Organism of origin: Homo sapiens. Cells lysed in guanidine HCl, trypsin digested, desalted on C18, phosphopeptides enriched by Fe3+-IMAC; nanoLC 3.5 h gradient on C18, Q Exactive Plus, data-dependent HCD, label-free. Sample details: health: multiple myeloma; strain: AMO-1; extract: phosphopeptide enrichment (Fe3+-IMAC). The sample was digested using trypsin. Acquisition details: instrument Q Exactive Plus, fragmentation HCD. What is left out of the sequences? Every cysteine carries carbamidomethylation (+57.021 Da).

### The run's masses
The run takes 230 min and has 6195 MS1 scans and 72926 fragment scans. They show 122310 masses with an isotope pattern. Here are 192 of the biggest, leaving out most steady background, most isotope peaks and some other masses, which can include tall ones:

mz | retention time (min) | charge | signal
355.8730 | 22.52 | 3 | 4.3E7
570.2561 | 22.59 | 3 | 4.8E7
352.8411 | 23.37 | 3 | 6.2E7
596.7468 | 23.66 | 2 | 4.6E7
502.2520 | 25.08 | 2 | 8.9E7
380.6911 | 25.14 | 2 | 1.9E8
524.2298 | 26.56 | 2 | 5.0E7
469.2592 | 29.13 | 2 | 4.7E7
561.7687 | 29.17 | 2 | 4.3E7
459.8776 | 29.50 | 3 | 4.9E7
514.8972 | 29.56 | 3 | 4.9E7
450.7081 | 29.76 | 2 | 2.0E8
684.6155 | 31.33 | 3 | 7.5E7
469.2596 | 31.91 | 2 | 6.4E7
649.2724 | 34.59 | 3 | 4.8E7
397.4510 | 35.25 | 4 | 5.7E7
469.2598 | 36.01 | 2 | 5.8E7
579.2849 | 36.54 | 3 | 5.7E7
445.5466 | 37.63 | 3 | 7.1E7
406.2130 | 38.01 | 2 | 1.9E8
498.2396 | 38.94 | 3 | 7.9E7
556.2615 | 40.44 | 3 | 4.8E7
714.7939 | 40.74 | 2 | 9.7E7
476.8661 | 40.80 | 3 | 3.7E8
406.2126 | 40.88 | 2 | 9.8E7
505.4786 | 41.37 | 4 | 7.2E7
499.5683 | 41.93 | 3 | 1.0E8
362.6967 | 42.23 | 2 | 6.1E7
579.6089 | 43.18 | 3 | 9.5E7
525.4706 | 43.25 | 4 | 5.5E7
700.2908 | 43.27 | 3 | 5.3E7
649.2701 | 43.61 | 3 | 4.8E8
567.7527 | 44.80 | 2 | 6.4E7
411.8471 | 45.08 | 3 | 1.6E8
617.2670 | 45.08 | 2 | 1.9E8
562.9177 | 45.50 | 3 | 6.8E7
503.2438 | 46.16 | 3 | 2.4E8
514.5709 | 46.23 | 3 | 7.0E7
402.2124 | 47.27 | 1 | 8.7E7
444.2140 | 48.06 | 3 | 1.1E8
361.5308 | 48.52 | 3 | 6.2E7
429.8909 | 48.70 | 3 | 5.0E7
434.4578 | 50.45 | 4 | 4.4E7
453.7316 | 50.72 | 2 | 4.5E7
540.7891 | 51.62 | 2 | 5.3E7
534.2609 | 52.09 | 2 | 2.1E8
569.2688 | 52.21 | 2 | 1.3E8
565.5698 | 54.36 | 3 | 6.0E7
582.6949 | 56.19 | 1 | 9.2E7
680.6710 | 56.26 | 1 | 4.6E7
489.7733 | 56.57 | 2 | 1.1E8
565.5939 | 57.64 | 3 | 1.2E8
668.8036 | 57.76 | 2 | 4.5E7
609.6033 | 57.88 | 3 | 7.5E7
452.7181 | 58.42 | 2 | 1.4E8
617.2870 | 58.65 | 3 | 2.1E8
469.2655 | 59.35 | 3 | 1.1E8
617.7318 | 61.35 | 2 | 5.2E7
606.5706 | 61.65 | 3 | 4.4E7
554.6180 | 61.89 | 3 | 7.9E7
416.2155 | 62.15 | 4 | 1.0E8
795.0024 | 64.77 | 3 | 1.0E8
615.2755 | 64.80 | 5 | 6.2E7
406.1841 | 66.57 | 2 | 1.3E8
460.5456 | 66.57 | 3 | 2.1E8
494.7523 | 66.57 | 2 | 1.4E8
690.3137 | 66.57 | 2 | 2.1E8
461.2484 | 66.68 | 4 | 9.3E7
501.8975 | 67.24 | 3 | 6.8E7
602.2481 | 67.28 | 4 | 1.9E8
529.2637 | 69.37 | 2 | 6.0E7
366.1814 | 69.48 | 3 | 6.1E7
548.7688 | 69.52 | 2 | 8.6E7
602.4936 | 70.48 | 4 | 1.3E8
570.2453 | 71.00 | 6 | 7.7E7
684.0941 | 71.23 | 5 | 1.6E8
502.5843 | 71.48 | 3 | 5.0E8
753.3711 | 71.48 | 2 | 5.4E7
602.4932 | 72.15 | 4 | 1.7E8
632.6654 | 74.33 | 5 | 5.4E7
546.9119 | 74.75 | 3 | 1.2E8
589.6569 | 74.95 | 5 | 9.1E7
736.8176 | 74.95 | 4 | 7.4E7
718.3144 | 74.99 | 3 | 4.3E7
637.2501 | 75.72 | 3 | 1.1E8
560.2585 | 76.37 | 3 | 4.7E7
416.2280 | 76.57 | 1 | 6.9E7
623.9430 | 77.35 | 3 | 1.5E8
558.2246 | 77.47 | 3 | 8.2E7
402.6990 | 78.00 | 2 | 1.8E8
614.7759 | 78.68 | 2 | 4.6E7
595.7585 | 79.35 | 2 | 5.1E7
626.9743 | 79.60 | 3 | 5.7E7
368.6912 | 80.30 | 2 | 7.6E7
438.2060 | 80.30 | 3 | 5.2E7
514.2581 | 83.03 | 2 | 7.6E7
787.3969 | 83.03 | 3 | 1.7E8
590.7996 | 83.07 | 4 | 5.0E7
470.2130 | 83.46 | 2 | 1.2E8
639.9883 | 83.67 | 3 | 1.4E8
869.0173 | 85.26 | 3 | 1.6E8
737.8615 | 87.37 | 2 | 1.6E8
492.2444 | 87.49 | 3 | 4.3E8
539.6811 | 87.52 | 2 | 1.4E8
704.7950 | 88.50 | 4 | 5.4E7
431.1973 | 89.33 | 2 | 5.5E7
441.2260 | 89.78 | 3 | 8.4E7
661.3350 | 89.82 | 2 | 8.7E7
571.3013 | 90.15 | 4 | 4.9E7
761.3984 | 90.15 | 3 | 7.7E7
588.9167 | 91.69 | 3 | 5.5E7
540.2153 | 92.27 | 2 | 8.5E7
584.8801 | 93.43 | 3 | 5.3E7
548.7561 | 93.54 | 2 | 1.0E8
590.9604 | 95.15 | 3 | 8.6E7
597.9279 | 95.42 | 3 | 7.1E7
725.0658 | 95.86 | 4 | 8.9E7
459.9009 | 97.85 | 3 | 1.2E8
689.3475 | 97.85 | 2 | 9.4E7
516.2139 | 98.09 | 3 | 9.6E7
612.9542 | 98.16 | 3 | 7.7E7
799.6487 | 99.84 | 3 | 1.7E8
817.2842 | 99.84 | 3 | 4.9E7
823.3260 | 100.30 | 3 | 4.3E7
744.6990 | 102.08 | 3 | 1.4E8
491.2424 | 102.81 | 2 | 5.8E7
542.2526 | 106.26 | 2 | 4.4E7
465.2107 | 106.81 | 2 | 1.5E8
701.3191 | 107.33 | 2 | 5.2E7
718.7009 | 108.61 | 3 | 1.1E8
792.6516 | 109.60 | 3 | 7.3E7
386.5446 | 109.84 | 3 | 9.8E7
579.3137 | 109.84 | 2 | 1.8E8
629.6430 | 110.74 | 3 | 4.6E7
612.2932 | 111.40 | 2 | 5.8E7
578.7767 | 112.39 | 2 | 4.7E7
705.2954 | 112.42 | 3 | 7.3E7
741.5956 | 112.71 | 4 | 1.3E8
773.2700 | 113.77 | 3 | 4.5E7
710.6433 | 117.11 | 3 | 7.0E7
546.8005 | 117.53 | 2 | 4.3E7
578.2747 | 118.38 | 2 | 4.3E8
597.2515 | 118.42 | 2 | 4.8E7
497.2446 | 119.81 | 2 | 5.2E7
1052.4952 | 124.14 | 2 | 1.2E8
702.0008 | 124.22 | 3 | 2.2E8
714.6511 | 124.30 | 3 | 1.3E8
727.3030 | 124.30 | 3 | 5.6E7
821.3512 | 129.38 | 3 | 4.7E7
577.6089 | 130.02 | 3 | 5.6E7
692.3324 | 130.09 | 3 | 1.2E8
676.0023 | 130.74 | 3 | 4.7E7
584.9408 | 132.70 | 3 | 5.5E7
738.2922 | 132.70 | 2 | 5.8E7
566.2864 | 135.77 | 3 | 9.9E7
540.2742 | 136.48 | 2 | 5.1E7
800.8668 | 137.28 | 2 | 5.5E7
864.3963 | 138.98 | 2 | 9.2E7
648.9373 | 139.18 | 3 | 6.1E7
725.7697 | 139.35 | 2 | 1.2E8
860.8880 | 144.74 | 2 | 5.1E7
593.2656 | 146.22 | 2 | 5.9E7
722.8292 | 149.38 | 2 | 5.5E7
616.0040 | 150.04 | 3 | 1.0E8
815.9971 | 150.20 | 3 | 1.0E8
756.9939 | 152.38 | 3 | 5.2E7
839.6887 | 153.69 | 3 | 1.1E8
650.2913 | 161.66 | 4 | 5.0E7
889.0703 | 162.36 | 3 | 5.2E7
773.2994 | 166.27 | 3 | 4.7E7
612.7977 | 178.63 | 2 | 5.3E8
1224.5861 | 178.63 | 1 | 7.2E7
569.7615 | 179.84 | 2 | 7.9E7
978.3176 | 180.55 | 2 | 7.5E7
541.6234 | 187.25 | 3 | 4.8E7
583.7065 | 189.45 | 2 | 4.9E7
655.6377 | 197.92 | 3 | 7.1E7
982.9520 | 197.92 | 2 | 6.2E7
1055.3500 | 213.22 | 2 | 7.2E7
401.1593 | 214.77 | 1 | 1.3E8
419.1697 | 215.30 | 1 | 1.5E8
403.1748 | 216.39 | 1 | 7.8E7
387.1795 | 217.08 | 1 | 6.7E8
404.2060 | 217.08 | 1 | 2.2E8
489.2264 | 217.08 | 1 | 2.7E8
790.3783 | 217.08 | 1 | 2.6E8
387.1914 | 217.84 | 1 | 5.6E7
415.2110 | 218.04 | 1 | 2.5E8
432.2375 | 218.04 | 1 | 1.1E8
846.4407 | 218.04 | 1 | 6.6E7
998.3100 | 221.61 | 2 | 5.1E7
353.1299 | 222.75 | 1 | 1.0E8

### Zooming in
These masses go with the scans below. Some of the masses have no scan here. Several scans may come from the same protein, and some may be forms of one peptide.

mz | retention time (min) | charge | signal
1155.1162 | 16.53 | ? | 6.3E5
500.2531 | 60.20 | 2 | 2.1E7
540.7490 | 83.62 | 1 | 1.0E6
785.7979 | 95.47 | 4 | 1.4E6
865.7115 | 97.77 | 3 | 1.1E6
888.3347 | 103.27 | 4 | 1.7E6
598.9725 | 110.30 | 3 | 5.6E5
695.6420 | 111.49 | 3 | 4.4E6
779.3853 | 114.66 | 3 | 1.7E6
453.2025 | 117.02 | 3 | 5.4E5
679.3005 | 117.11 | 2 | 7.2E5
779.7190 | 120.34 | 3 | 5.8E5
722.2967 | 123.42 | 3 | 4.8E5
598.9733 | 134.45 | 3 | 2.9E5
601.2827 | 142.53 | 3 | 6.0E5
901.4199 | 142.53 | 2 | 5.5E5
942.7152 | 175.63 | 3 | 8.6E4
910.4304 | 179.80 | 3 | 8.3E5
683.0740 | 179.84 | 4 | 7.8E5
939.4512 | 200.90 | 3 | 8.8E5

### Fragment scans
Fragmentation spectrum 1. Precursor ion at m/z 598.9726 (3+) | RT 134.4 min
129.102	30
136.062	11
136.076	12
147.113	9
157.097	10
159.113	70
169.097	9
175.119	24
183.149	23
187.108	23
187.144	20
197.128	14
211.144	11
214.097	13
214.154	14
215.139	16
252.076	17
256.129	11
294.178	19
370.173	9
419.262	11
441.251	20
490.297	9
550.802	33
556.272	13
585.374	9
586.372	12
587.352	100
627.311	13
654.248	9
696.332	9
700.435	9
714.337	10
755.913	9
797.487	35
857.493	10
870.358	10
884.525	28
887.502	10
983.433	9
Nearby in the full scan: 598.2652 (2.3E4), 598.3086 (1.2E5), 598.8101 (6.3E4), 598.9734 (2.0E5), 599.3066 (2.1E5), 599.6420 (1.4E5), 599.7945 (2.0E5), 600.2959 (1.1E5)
Best candidate: SVS[Phospho]SNVASVSPIPAGSKK
Confidence: 65%
Other candidates: SVSS[Phospho]NVASVSPIPAGSKK - 30%
The doubt is over which residue is modified.
Ions assigned for the first candidate:
129.10	y_1-H2O
147.11	y_1
159.11	a_2
169.10	b_2-H2O
183.15	int(PI-CO)
187.11	b_2
211.14	int(PI)
256.13	b_3-H3PO4
294.18	y_6^2
419.26	y_4
490.30	y_5
556.27	b_6-H3PO4
587.35	y_6
627.31	b_7-H3PO4
654.25	b_6
700.44	y_7
714.34	b_8-H3PO4
755.91	y_16-H3PO4^2
797.49	y_8
884.53	y_9

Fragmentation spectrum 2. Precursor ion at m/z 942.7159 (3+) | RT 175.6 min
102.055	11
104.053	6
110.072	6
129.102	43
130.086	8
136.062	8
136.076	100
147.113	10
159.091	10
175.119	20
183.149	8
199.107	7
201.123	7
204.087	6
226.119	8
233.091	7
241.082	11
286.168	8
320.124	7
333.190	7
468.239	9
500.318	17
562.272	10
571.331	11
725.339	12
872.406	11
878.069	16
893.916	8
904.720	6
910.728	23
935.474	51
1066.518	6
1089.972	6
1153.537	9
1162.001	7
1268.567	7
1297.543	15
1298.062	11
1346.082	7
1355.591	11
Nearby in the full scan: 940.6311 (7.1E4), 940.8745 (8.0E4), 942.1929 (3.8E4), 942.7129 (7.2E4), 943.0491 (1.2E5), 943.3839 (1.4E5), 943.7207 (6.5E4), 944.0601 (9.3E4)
Best candidate: YS[Phospho]SSSGGSYEEEKSDSMPLYSNWR
Confidence: 35%
Other candidates: YSSSSGGS[Phospho]YEEEKSDSMPLYSNWR - 10%; YSSSS[Phospho]GGSYEEEKSDSMPLYSNWR - 10%; YSS[Phospho]SSGGSYEEEKSDSMPLYSNWR - 10%; other - 35%
The doubt is over which residue is modified.
Ions assigned for the first candidate:
102.06	immonium E
104.05	immonium M
136.08	immonium Y
159.09	immonium W
175.12	y_1
233.09	b_2-H3PO4
320.12	b_3-H3PO4
468.24	y_7^2
562.27	y_4
725.34	y_5
935.47	y_7
1066.52	y_8
1153.54	y_9
1268.57	y_10
1355.59	y_11

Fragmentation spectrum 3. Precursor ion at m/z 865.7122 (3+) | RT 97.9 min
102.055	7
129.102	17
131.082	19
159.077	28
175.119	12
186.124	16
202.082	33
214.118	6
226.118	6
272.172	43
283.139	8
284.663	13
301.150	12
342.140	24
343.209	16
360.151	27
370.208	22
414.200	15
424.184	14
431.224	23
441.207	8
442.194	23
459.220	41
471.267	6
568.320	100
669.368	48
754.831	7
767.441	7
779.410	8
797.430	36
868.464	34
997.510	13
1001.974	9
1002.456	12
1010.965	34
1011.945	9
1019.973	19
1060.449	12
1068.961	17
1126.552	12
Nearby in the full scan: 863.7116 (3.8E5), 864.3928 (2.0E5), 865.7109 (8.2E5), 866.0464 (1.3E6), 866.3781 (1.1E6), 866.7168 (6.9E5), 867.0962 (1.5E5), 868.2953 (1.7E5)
Best candidate: SASNVPSGKS[Phospho]TDEEEEAQTPQAPR
Confidence: 45%
Other candidates: SASNVPSGKST[Phospho]DEEEEAQTPQAPR - 25%; SASNVPS[Phospho]GKSTDEEEEAQTPQAPR - 25%
The doubt is over which residue is modified.
Ions assigned for the first candidate:
102.06	immonium E
131.08	a_2
159.08	b_2
175.12	y_1
186.12	int(GK)
202.08	int(SN)
214.12	int(NV)
226.12	int(PQ)
272.17	y_2
283.14	int(SNV-H2O)
284.66	y_5^2
301.15	int(SNV)
342.14	b_4-H2O
343.21	y_3
360.15	b_4
370.21	int(PSGK)
431.22	a_5
441.21	b_5-H2O
442.19	b_5-NH3
459.22	b_5
471.27	y_4
568.32	y_5
669.37	y_6
779.41	y_7-H2O
797.43	y_7
868.46	y_8
997.51	y_9
1019.97	y_19-H3PO4^2
1060.45	y_19-NH3^2
1068.96	y_19^2
1126.55	y_10

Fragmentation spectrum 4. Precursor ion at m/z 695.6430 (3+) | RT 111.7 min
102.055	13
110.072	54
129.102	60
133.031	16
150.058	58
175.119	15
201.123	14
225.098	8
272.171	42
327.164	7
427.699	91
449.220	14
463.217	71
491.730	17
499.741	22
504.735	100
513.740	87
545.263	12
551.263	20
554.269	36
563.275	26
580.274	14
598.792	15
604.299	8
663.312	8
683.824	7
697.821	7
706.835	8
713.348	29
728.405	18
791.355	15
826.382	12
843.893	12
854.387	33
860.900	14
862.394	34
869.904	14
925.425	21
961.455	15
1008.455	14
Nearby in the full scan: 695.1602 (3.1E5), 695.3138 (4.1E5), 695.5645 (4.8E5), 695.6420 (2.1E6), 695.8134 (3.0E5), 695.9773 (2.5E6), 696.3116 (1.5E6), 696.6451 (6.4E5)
Best candidate: HYRGPAGDATVAS[Phospho]EKESVM
Confidence: 55%
Other candidates: HYRGPAGDATVASEKES[Phospho]VM - 45%
The doubt is over which residue is modified.
Ions assigned for the first candidate:
102.06	immonium E
110.07	immonium H
150.06	y_1
201.12	int(TV)
427.70	b_8^2
463.22	b_9^2
504.74	b_10-H2O^2
513.74	b_10^2
554.27	b_11-H2O^2
563.28	b_11^2
598.79	b_12^2
697.82	b_14-H3PO4^2
791.36	y_7-H3PO4
854.39	b_8
862.39	y_8-H3PO4
869.90	b_17-H3PO4^2
925.43	b_9
1008.46	b_10-H2O

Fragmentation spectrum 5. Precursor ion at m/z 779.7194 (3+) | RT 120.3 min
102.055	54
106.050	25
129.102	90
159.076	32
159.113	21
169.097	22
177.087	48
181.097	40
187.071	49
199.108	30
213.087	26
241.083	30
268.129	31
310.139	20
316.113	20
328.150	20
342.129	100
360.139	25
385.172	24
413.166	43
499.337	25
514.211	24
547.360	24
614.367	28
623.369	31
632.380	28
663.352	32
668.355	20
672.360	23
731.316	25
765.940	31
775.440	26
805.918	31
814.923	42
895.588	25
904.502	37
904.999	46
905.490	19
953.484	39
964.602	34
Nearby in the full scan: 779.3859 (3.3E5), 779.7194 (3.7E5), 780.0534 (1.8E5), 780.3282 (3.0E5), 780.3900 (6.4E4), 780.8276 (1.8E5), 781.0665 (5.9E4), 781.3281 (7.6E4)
Best candidate: ITRKPVTVS[Phospho]PTTPTSPTEGEAS isolated at M+1
Confidence: 50%
Other candidates: ITRKPVTVSPTT[Phospho]PTSPTEGEAS isolated at M+1 - 20%; ITRKPVTVSPTTPTS[Phospho]PTEGEAS isolated at M+1 - 10%; other - 20%
The doubt is over which residue is modified.
Ions assigned for the first candidate:
102.06	immonium E
106.05	y_1
159.08	y_2-H2O
177.09	y_2
310.14	int(PTE-H2O)
316.11	int(EGE)
328.15	int(PTE)
385.17	int(PTEG)
499.34	b_4
514.21	int(PTEGE)
632.38	b_12-H3PO4^2
672.36	b_12-H2O^2
814.92	b_15-H2O^2
895.59	b_8
964.60	b_9-H3PO4

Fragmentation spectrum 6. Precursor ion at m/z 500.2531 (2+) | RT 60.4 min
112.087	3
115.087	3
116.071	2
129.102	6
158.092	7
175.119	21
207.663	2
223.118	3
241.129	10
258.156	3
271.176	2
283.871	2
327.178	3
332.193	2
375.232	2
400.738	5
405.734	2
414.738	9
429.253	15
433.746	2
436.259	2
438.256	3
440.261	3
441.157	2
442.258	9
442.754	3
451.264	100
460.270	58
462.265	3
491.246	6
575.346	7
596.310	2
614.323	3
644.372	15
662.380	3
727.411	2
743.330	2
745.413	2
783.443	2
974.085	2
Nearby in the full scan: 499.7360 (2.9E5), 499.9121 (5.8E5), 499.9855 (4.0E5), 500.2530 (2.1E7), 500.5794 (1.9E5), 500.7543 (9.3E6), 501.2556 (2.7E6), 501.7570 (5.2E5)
Best candidate: TRS[Phospho]LSSLR
Confidence: 99%
Ions assigned:
112.09	immonium R-NH3
158.09	y_1-NH3
175.12	y_1
241.13	b_2-NH3
258.16	b_2
271.18	y_2-NH3
327.18	b_3-H3PO4
375.23	y_3
400.74	y_7-H3PO4^2
440.26	b_4-H3PO4
451.26	parent-H3PO4^2
462.27	y_4
491.25	parent-H2O^2
575.35	y_5
614.32	b_6-H3PO4
644.37	y_6-H3PO4
727.41	b_7-H3PO4

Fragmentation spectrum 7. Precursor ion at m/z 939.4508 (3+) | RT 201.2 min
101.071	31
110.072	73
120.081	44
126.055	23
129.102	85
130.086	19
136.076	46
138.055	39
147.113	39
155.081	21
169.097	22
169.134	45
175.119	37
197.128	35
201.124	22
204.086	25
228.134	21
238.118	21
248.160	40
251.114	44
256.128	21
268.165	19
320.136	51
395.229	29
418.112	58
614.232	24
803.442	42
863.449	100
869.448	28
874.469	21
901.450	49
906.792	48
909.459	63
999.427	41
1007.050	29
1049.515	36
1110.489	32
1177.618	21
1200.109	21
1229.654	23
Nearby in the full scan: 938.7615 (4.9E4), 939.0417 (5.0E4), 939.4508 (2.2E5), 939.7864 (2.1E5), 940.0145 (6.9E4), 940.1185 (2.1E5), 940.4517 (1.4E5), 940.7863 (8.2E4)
Best candidate: [Acetyl]-AHS[Phospho]PVQSGLPGMQNLKADPEELFTK
Confidence: 90%
Ions assigned:
101.07	immonium Q
110.07	immonium H
120.08	immonium F
129.10	y_1-H2O
130.09	y_1-NH3
147.11	y_1
155.08	int(PG)
169.13	int(PV-CO)
197.13	int(PV)
228.13	int(VQ)
248.16	y_2
251.11	b_2
268.17	int(GLP)
320.14	b_3-H3PO4
395.23	y_3
418.11	b_3
614.23	b_5
863.45	y_7
901.45	b_9-H3PO4
906.79	parent-H3PO4^3
909.46	y_16^2
999.43	b_9
1049.52	y_9
1177.62	y_10
1200.11	y_22^2

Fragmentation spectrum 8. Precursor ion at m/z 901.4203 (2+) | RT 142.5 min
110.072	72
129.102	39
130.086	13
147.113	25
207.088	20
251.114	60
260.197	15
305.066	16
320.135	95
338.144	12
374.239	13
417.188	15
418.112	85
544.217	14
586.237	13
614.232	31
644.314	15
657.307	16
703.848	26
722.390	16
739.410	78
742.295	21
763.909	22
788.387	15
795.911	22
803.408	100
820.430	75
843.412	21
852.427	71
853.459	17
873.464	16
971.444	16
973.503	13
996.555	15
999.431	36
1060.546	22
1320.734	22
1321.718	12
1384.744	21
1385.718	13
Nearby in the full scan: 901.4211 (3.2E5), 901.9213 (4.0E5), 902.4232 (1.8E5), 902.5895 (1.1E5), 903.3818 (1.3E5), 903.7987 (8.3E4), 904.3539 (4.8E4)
Compared with scan 7, the neutral mass is about 1014.50 Da lighter. Recurring here: scan 7's b_2, b_3, b_5, b_9 and y_1.
Best candidate: [Acetyl]-AHS[Phospho]PVQSGLPGM[Oxidation]QNLK
Confidence: 99%
Ions assigned:
110.07	immonium H
129.10	y_1-H2O
130.09	y_1-NH3
147.11	y_1
251.11	b_2
260.20	y_2
305.07	int(HS[Phospho])
320.14	b_3-H3PO4
374.24	y_3
417.19	b_4-H3PO4
418.11	b_3
544.22	int(PGM[Oxidation]QN)
586.24	a_5
614.23	b_5
644.31	b_6-H3PO4
657.31	int(PGM[Oxidation]QNL)
739.41	y_7-CH4SO
742.30	b_6
795.91	y_15-H3PO4^2
803.41	y_7
852.43	parent-H3PO4^2
999.43	b_9
1060.55	y_10
1320.73	y_13-CH4SO

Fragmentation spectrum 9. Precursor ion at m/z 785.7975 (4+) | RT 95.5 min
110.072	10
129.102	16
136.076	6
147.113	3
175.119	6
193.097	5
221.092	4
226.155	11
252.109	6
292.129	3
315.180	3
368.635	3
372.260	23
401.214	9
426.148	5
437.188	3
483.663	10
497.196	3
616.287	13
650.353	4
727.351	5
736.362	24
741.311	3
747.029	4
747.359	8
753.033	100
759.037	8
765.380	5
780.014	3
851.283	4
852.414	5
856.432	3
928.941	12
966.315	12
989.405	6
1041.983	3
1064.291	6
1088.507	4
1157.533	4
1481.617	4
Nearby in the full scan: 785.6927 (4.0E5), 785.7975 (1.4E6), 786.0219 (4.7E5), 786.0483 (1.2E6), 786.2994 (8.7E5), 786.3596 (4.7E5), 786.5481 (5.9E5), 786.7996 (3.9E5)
Best candidate: HNQGDS[Phospho]DDDVEETHPMDGNDSDYDPKK
Confidence: 90%
Ions assigned:
110.07	immonium H
129.10	y_1-H2O
136.08	immonium Y
147.11	y_1
252.11	b_2
368.64	b_7-H3PO4^2
372.26	y_3
426.15	b_8-H3PO4^2
437.19	b_4
483.66	b_9-H3PO4^2
497.20	int(EETH)
650.35	y_5
741.31	y_13^2
747.36	y_6-H2O
765.38	y_6
851.28	b_8-H3PO4
852.41	y_7
966.32	b_9-H3PO4
989.41	y_17^2
1064.29	b_9
1481.62	y_13

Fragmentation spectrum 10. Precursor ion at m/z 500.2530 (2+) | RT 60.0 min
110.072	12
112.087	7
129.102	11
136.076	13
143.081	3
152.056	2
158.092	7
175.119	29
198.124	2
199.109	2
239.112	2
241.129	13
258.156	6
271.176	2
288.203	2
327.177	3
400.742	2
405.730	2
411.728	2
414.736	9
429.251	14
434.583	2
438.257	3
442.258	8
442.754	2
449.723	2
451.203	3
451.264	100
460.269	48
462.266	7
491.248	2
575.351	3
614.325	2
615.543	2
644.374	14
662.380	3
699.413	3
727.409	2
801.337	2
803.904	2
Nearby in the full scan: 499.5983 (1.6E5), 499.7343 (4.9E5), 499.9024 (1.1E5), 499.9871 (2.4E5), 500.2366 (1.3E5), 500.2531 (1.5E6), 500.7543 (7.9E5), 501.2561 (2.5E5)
Same precursor as scan 6 and at about the same time. Shared peaks include that scan's b_2, y_1, y_4 and y_5.
Best candidate: TRS[Phospho]LSSLR
Confidence: 99%
Ions assigned:
112.09	immonium R-NH3
158.09	y_1-NH3
175.12	y_1
241.13	b_2-NH3
258.16	b_2
271.18	y_2-NH3
288.20	y_2
327.18	b_3-H3PO4
400.74	y_7-H3PO4^2
451.26	parent-H3PO4^2
462.27	y_4
491.25	parent-H2O^2
575.35	y_5
614.33	b_6-H3PO4
644.37	y_6-H3PO4
727.41	b_7-H3PO4

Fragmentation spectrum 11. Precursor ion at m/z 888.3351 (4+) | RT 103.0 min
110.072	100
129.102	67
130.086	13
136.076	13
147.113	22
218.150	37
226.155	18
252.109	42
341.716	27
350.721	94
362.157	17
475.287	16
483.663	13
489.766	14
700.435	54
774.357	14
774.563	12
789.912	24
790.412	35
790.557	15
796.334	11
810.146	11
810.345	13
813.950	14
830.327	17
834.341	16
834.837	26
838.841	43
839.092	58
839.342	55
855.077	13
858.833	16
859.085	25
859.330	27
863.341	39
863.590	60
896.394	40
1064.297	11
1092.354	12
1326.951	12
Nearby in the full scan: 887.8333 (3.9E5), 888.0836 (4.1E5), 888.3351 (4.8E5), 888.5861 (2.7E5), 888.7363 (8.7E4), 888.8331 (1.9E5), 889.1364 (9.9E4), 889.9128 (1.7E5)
Best candidate: HNQGDS[Phospho]DDDVEETHPMDGNDS[Phospho]DYDPKKEAK isolated at M+2
Confidence: 85%
Other candidates: other - 15%
Ions assigned:
110.07	immonium H
129.10	y_1-H2O
130.09	y_1-NH3
136.08	immonium Y
147.11	y_1
218.15	y_2
226.16	int(PK)
252.11	b_2
341.72	y_6-H2O^2
350.72	y_6^2
362.16	b_3-H2O
475.29	y_4
483.66	b_9-H3PO4^2
489.77	y_8^2
700.44	y_6
863.34	parent-H3PO4^4
863.59	parent-H3PO4^4+i
896.39	y_16-H3PO4^2
1064.30	b_9

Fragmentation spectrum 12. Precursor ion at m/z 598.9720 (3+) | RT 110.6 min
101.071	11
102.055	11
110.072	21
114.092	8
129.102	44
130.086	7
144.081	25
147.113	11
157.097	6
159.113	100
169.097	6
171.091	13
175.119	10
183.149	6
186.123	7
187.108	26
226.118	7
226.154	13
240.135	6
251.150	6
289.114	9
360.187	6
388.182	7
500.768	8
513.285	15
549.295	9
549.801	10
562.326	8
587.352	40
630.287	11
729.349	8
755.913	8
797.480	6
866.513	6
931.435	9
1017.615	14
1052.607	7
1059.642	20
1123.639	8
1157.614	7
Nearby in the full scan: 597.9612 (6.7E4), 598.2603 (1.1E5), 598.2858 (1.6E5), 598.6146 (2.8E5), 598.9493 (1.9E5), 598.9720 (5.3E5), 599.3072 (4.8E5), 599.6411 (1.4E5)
Best candidate: SVSSNVASVS[Phospho]PIPAGSKK
Confidence: 85%
Other candidates: SVSSNVAS[Phospho]VSPIPAGSKK - 5%
The doubt is over which residue is modified.
Ions assigned for the first candidate:
129.10	y_1-H2O
130.09	y_1-NH3
147.11	y_1
159.11	a_2
169.10	b_2-H2O
187.11	b_2
226.12	int(PAG)
289.11	int(SSN)
388.18	int(VSSN)
562.33	y_12-H3PO4^2
587.35	y_6
755.91	y_16-H3PO4^2
797.48	y_8
866.51	y_9-H3PO4
1052.61	y_11-H3PO4
1123.64	y_12-H3PO4

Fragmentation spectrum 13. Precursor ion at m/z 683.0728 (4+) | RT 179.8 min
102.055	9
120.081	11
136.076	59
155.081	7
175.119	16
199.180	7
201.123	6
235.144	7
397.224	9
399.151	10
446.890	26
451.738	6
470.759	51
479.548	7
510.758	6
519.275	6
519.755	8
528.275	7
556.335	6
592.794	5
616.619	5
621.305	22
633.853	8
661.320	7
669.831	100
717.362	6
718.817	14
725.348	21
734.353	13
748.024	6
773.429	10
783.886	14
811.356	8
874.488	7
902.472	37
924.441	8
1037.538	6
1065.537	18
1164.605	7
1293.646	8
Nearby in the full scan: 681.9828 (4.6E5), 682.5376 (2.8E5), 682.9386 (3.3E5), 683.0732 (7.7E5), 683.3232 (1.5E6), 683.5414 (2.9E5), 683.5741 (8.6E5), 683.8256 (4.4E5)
Best candidate: LIRDFQEYVEPGEDFPAS[Phospho]PQRR
Confidence: 99%
Ions assigned:
102.06	immonium E
120.08	immonium F
136.08	immonium Y
155.08	int(PG)
175.12	y_1
199.18	a_2
397.22	y_7-H3PO4^2
399.15	int(PGED)
451.74	b_7^2
470.76	y_8-H3PO4^2
479.55	y_12^3
528.28	y_9-H3PO4^2
556.34	y_4
592.79	y_10-H3PO4^2
621.31	y_11-H3PO4^2
669.83	y_12-H3PO4^2
718.82	y_12^2
734.35	y_13-H3PO4^2
773.43	b_6
783.89	y_14-H3PO4^2
902.47	b_7
1037.54	a_8
1065.54	b_8
1164.61	b_9
1293.65	b_10

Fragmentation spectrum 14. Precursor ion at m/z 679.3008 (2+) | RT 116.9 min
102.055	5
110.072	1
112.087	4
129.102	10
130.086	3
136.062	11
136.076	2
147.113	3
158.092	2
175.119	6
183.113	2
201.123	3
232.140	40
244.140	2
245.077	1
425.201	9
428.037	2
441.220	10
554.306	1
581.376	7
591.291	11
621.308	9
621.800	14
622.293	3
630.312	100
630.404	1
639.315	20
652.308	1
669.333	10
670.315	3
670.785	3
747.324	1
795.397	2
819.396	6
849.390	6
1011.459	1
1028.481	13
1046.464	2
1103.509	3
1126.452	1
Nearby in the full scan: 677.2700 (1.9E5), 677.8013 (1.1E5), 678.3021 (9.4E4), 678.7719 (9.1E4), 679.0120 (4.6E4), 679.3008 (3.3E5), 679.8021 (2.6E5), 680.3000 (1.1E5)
Best candidate: RSNT[Phospho]LDIMDGR
Confidence: 90%
Other candidates: RS[Phospho]NTLDIMDGR - 5%
The doubt is over which residue is modified.
Ions assigned for the first candidate:
112.09	immonium R-NH3
158.09	y_1-NH3
175.12	y_1
232.14	y_2
244.14	b_2
441.22	b_4-H3PO4
554.31	b_5-H3PO4
591.29	y_5
630.31	parent-H3PO4^2
669.33	b_6-H3PO4
670.79	parent-NH3^2
819.40	y_7
1028.48	b_9-H3PO4
1103.51	y_10-H3PO4
1126.45	b_9

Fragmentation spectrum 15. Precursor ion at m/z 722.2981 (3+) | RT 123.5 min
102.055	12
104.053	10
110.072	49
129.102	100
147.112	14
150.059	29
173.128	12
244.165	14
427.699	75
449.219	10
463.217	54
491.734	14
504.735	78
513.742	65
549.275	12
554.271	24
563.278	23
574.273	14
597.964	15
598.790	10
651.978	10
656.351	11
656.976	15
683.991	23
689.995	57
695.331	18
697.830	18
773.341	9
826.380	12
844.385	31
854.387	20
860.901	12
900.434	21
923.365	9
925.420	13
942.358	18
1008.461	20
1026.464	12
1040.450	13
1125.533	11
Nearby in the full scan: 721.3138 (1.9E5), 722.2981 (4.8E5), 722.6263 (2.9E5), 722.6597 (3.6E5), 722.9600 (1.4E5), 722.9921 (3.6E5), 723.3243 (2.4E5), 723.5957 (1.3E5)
Best candidate: HYRGPAGDATVAS[Phospho]EKES[Phospho]VM
Confidence: 90%
Ions assigned:
102.06	immonium E
104.05	immonium M
110.07	immonium H
150.06	y_1
427.70	b_8^2
463.22	b_9^2
504.74	b_10-H2O^2
513.74	b_10^2
554.27	b_11-H2O^2
563.28	b_11^2
598.79	b_12^2
697.83	b_14-H3PO4^2
826.38	b_16-H3PO4^2
854.39	b_8
925.42	b_9
942.36	y_8-H3PO4
1008.46	b_10-H2O
1026.46	b_10
1125.53	b_11

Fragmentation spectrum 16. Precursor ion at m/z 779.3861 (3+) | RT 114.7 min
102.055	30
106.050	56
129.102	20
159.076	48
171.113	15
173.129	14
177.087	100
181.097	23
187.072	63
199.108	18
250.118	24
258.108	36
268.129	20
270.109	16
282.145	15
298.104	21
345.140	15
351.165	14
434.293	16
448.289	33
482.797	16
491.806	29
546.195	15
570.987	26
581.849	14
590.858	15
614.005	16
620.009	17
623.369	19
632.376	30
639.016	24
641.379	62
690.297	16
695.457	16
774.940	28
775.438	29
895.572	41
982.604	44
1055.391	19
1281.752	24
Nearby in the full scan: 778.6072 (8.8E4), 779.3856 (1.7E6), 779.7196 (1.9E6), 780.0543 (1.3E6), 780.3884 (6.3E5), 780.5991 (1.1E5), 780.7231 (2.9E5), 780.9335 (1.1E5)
Best candidate: ITRKPVTVSPTTPTS[Phospho]PTEGEAS
Confidence: 80%
Other candidates: ITRKPVTVSPTTPT[Phospho]SPTEGEAS - 10%
The doubt is over which residue is modified.
Ions assigned for the first candidate:
102.06	immonium E
106.05	y_1
159.08	y_2-H2O
171.11	int(PT-CO)
177.09	y_2
181.10	int(PT-H2O)
187.07	int(EG)
199.11	int(PT)
258.11	int(GEA)
345.14	y_4-H2O
448.29	b_8^2
482.80	b_9-H2O^2
491.81	b_9^2
581.85	b_11-H2O^2
590.86	b_11^2
632.38	b_12-H2O^2
641.38	b_12^2
690.30	y_7
695.46	b_6
774.94	b_15-H3PO4^2
775.44	b_15-H3PO4^2+i
895.57	b_8
982.60	b_9
1055.39	y_10
1281.75	b_12

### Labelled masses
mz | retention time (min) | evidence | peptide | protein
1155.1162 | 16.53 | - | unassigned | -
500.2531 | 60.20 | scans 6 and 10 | TRS[Phospho]LSSLR | FRYL
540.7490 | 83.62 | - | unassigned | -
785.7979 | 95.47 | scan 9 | HNQGDS[Phospho]DDDVEETHPMDGNDSDYDPKK | RCOR3
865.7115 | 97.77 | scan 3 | SASNVPSGKS[Phospho]TDEEEEAQTPQAPR (site uncertain) | RCOR3
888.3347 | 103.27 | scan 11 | HNQGDS[Phospho]DDDVEETHPMDGNDS[Phospho]DYDPKKEAK isolated at M+2 | RCOR3
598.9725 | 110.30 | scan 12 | SVSSNVASVS[Phospho]PIPAGSKK (site uncertain) | DYNC1LI1
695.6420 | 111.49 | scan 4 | HYRGPAGDATVAS[Phospho]EKESVM (site uncertain) | SLC1A5
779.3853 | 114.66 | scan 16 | ITRKPVTVSPTTPTS[Phospho]PTEGEAS (site uncertain) | DYNC1LI1
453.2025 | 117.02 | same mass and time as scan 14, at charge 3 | RSNT[Phospho]LDIMDGR (site uncertain) | FRYL
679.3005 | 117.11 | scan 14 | RSNT[Phospho]LDIMDGR (site uncertain) | FRYL
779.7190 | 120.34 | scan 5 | ITRKPVTVS[Phospho]PTTPTSPTEGEAS isolated at M+1 (uncertain) | DYNC1LI1, if the peptide is right
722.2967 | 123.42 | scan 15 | HYRGPAGDATVAS[Phospho]EKES[Phospho]VM | SLC1A5
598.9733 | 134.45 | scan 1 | SVS[Phospho]SNVASVSPIPAGSKK (site uncertain) | DYNC1LI1
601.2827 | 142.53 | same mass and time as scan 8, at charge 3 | [Acetyl]-AHS[Phospho]PVQSGLPGM[Oxidation]QNLK | STK24
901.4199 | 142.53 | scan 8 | [Acetyl]-AHS[Phospho]PVQSGLPGM[Oxidation]QNLK | STK24
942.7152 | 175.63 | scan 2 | YS[Phospho]SSSGGSYEEEKSDSMPLYSNWR (only a guess) | FRYL, if the peptide is right
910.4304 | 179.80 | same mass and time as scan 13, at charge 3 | LIRDFQEYVEPGEDFPAS[Phospho]PQRR | DYNC1LI1
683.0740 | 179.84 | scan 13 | LIRDFQEYVEPGEDFPAS[Phospho]PQRR | DYNC1LI1
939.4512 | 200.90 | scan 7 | [Acetyl]-AHS[Phospho]PVQSGLPGMQNLKADPEELFTK | STK24

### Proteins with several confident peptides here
- Scans 1, 12, 13 and 16: 3 peptides of Cytoplasmic dynein 1 light intermediate chain 1 (DYNC1LI1, Q9Y6G9). These scans cover residues 190-211, 412-429 and 502-523 of its 523 residues. Scan 5 may belong here too.
- Scans 3, 9 and 11: 3 peptides of REST corepressor 3 (RCOR3, Q9P2K3). These scans cover residues 151-180 and 366-389 of its 495 residues.
- Scans 6, 10 and 14: 2 peptides of Protein furry homolog-like (FRYL, O94915). These scans cover residues 1956-1966 and 1976-1983 of its 3013 residues. Scan 2 may belong here too.
- Scans 7 and 8: 2 peptides of Isoform A of Serine/threonine-protein kinase 24 (STK24, Q9Y6E0-2). These scans cover residues 2-26 of its 431 residues.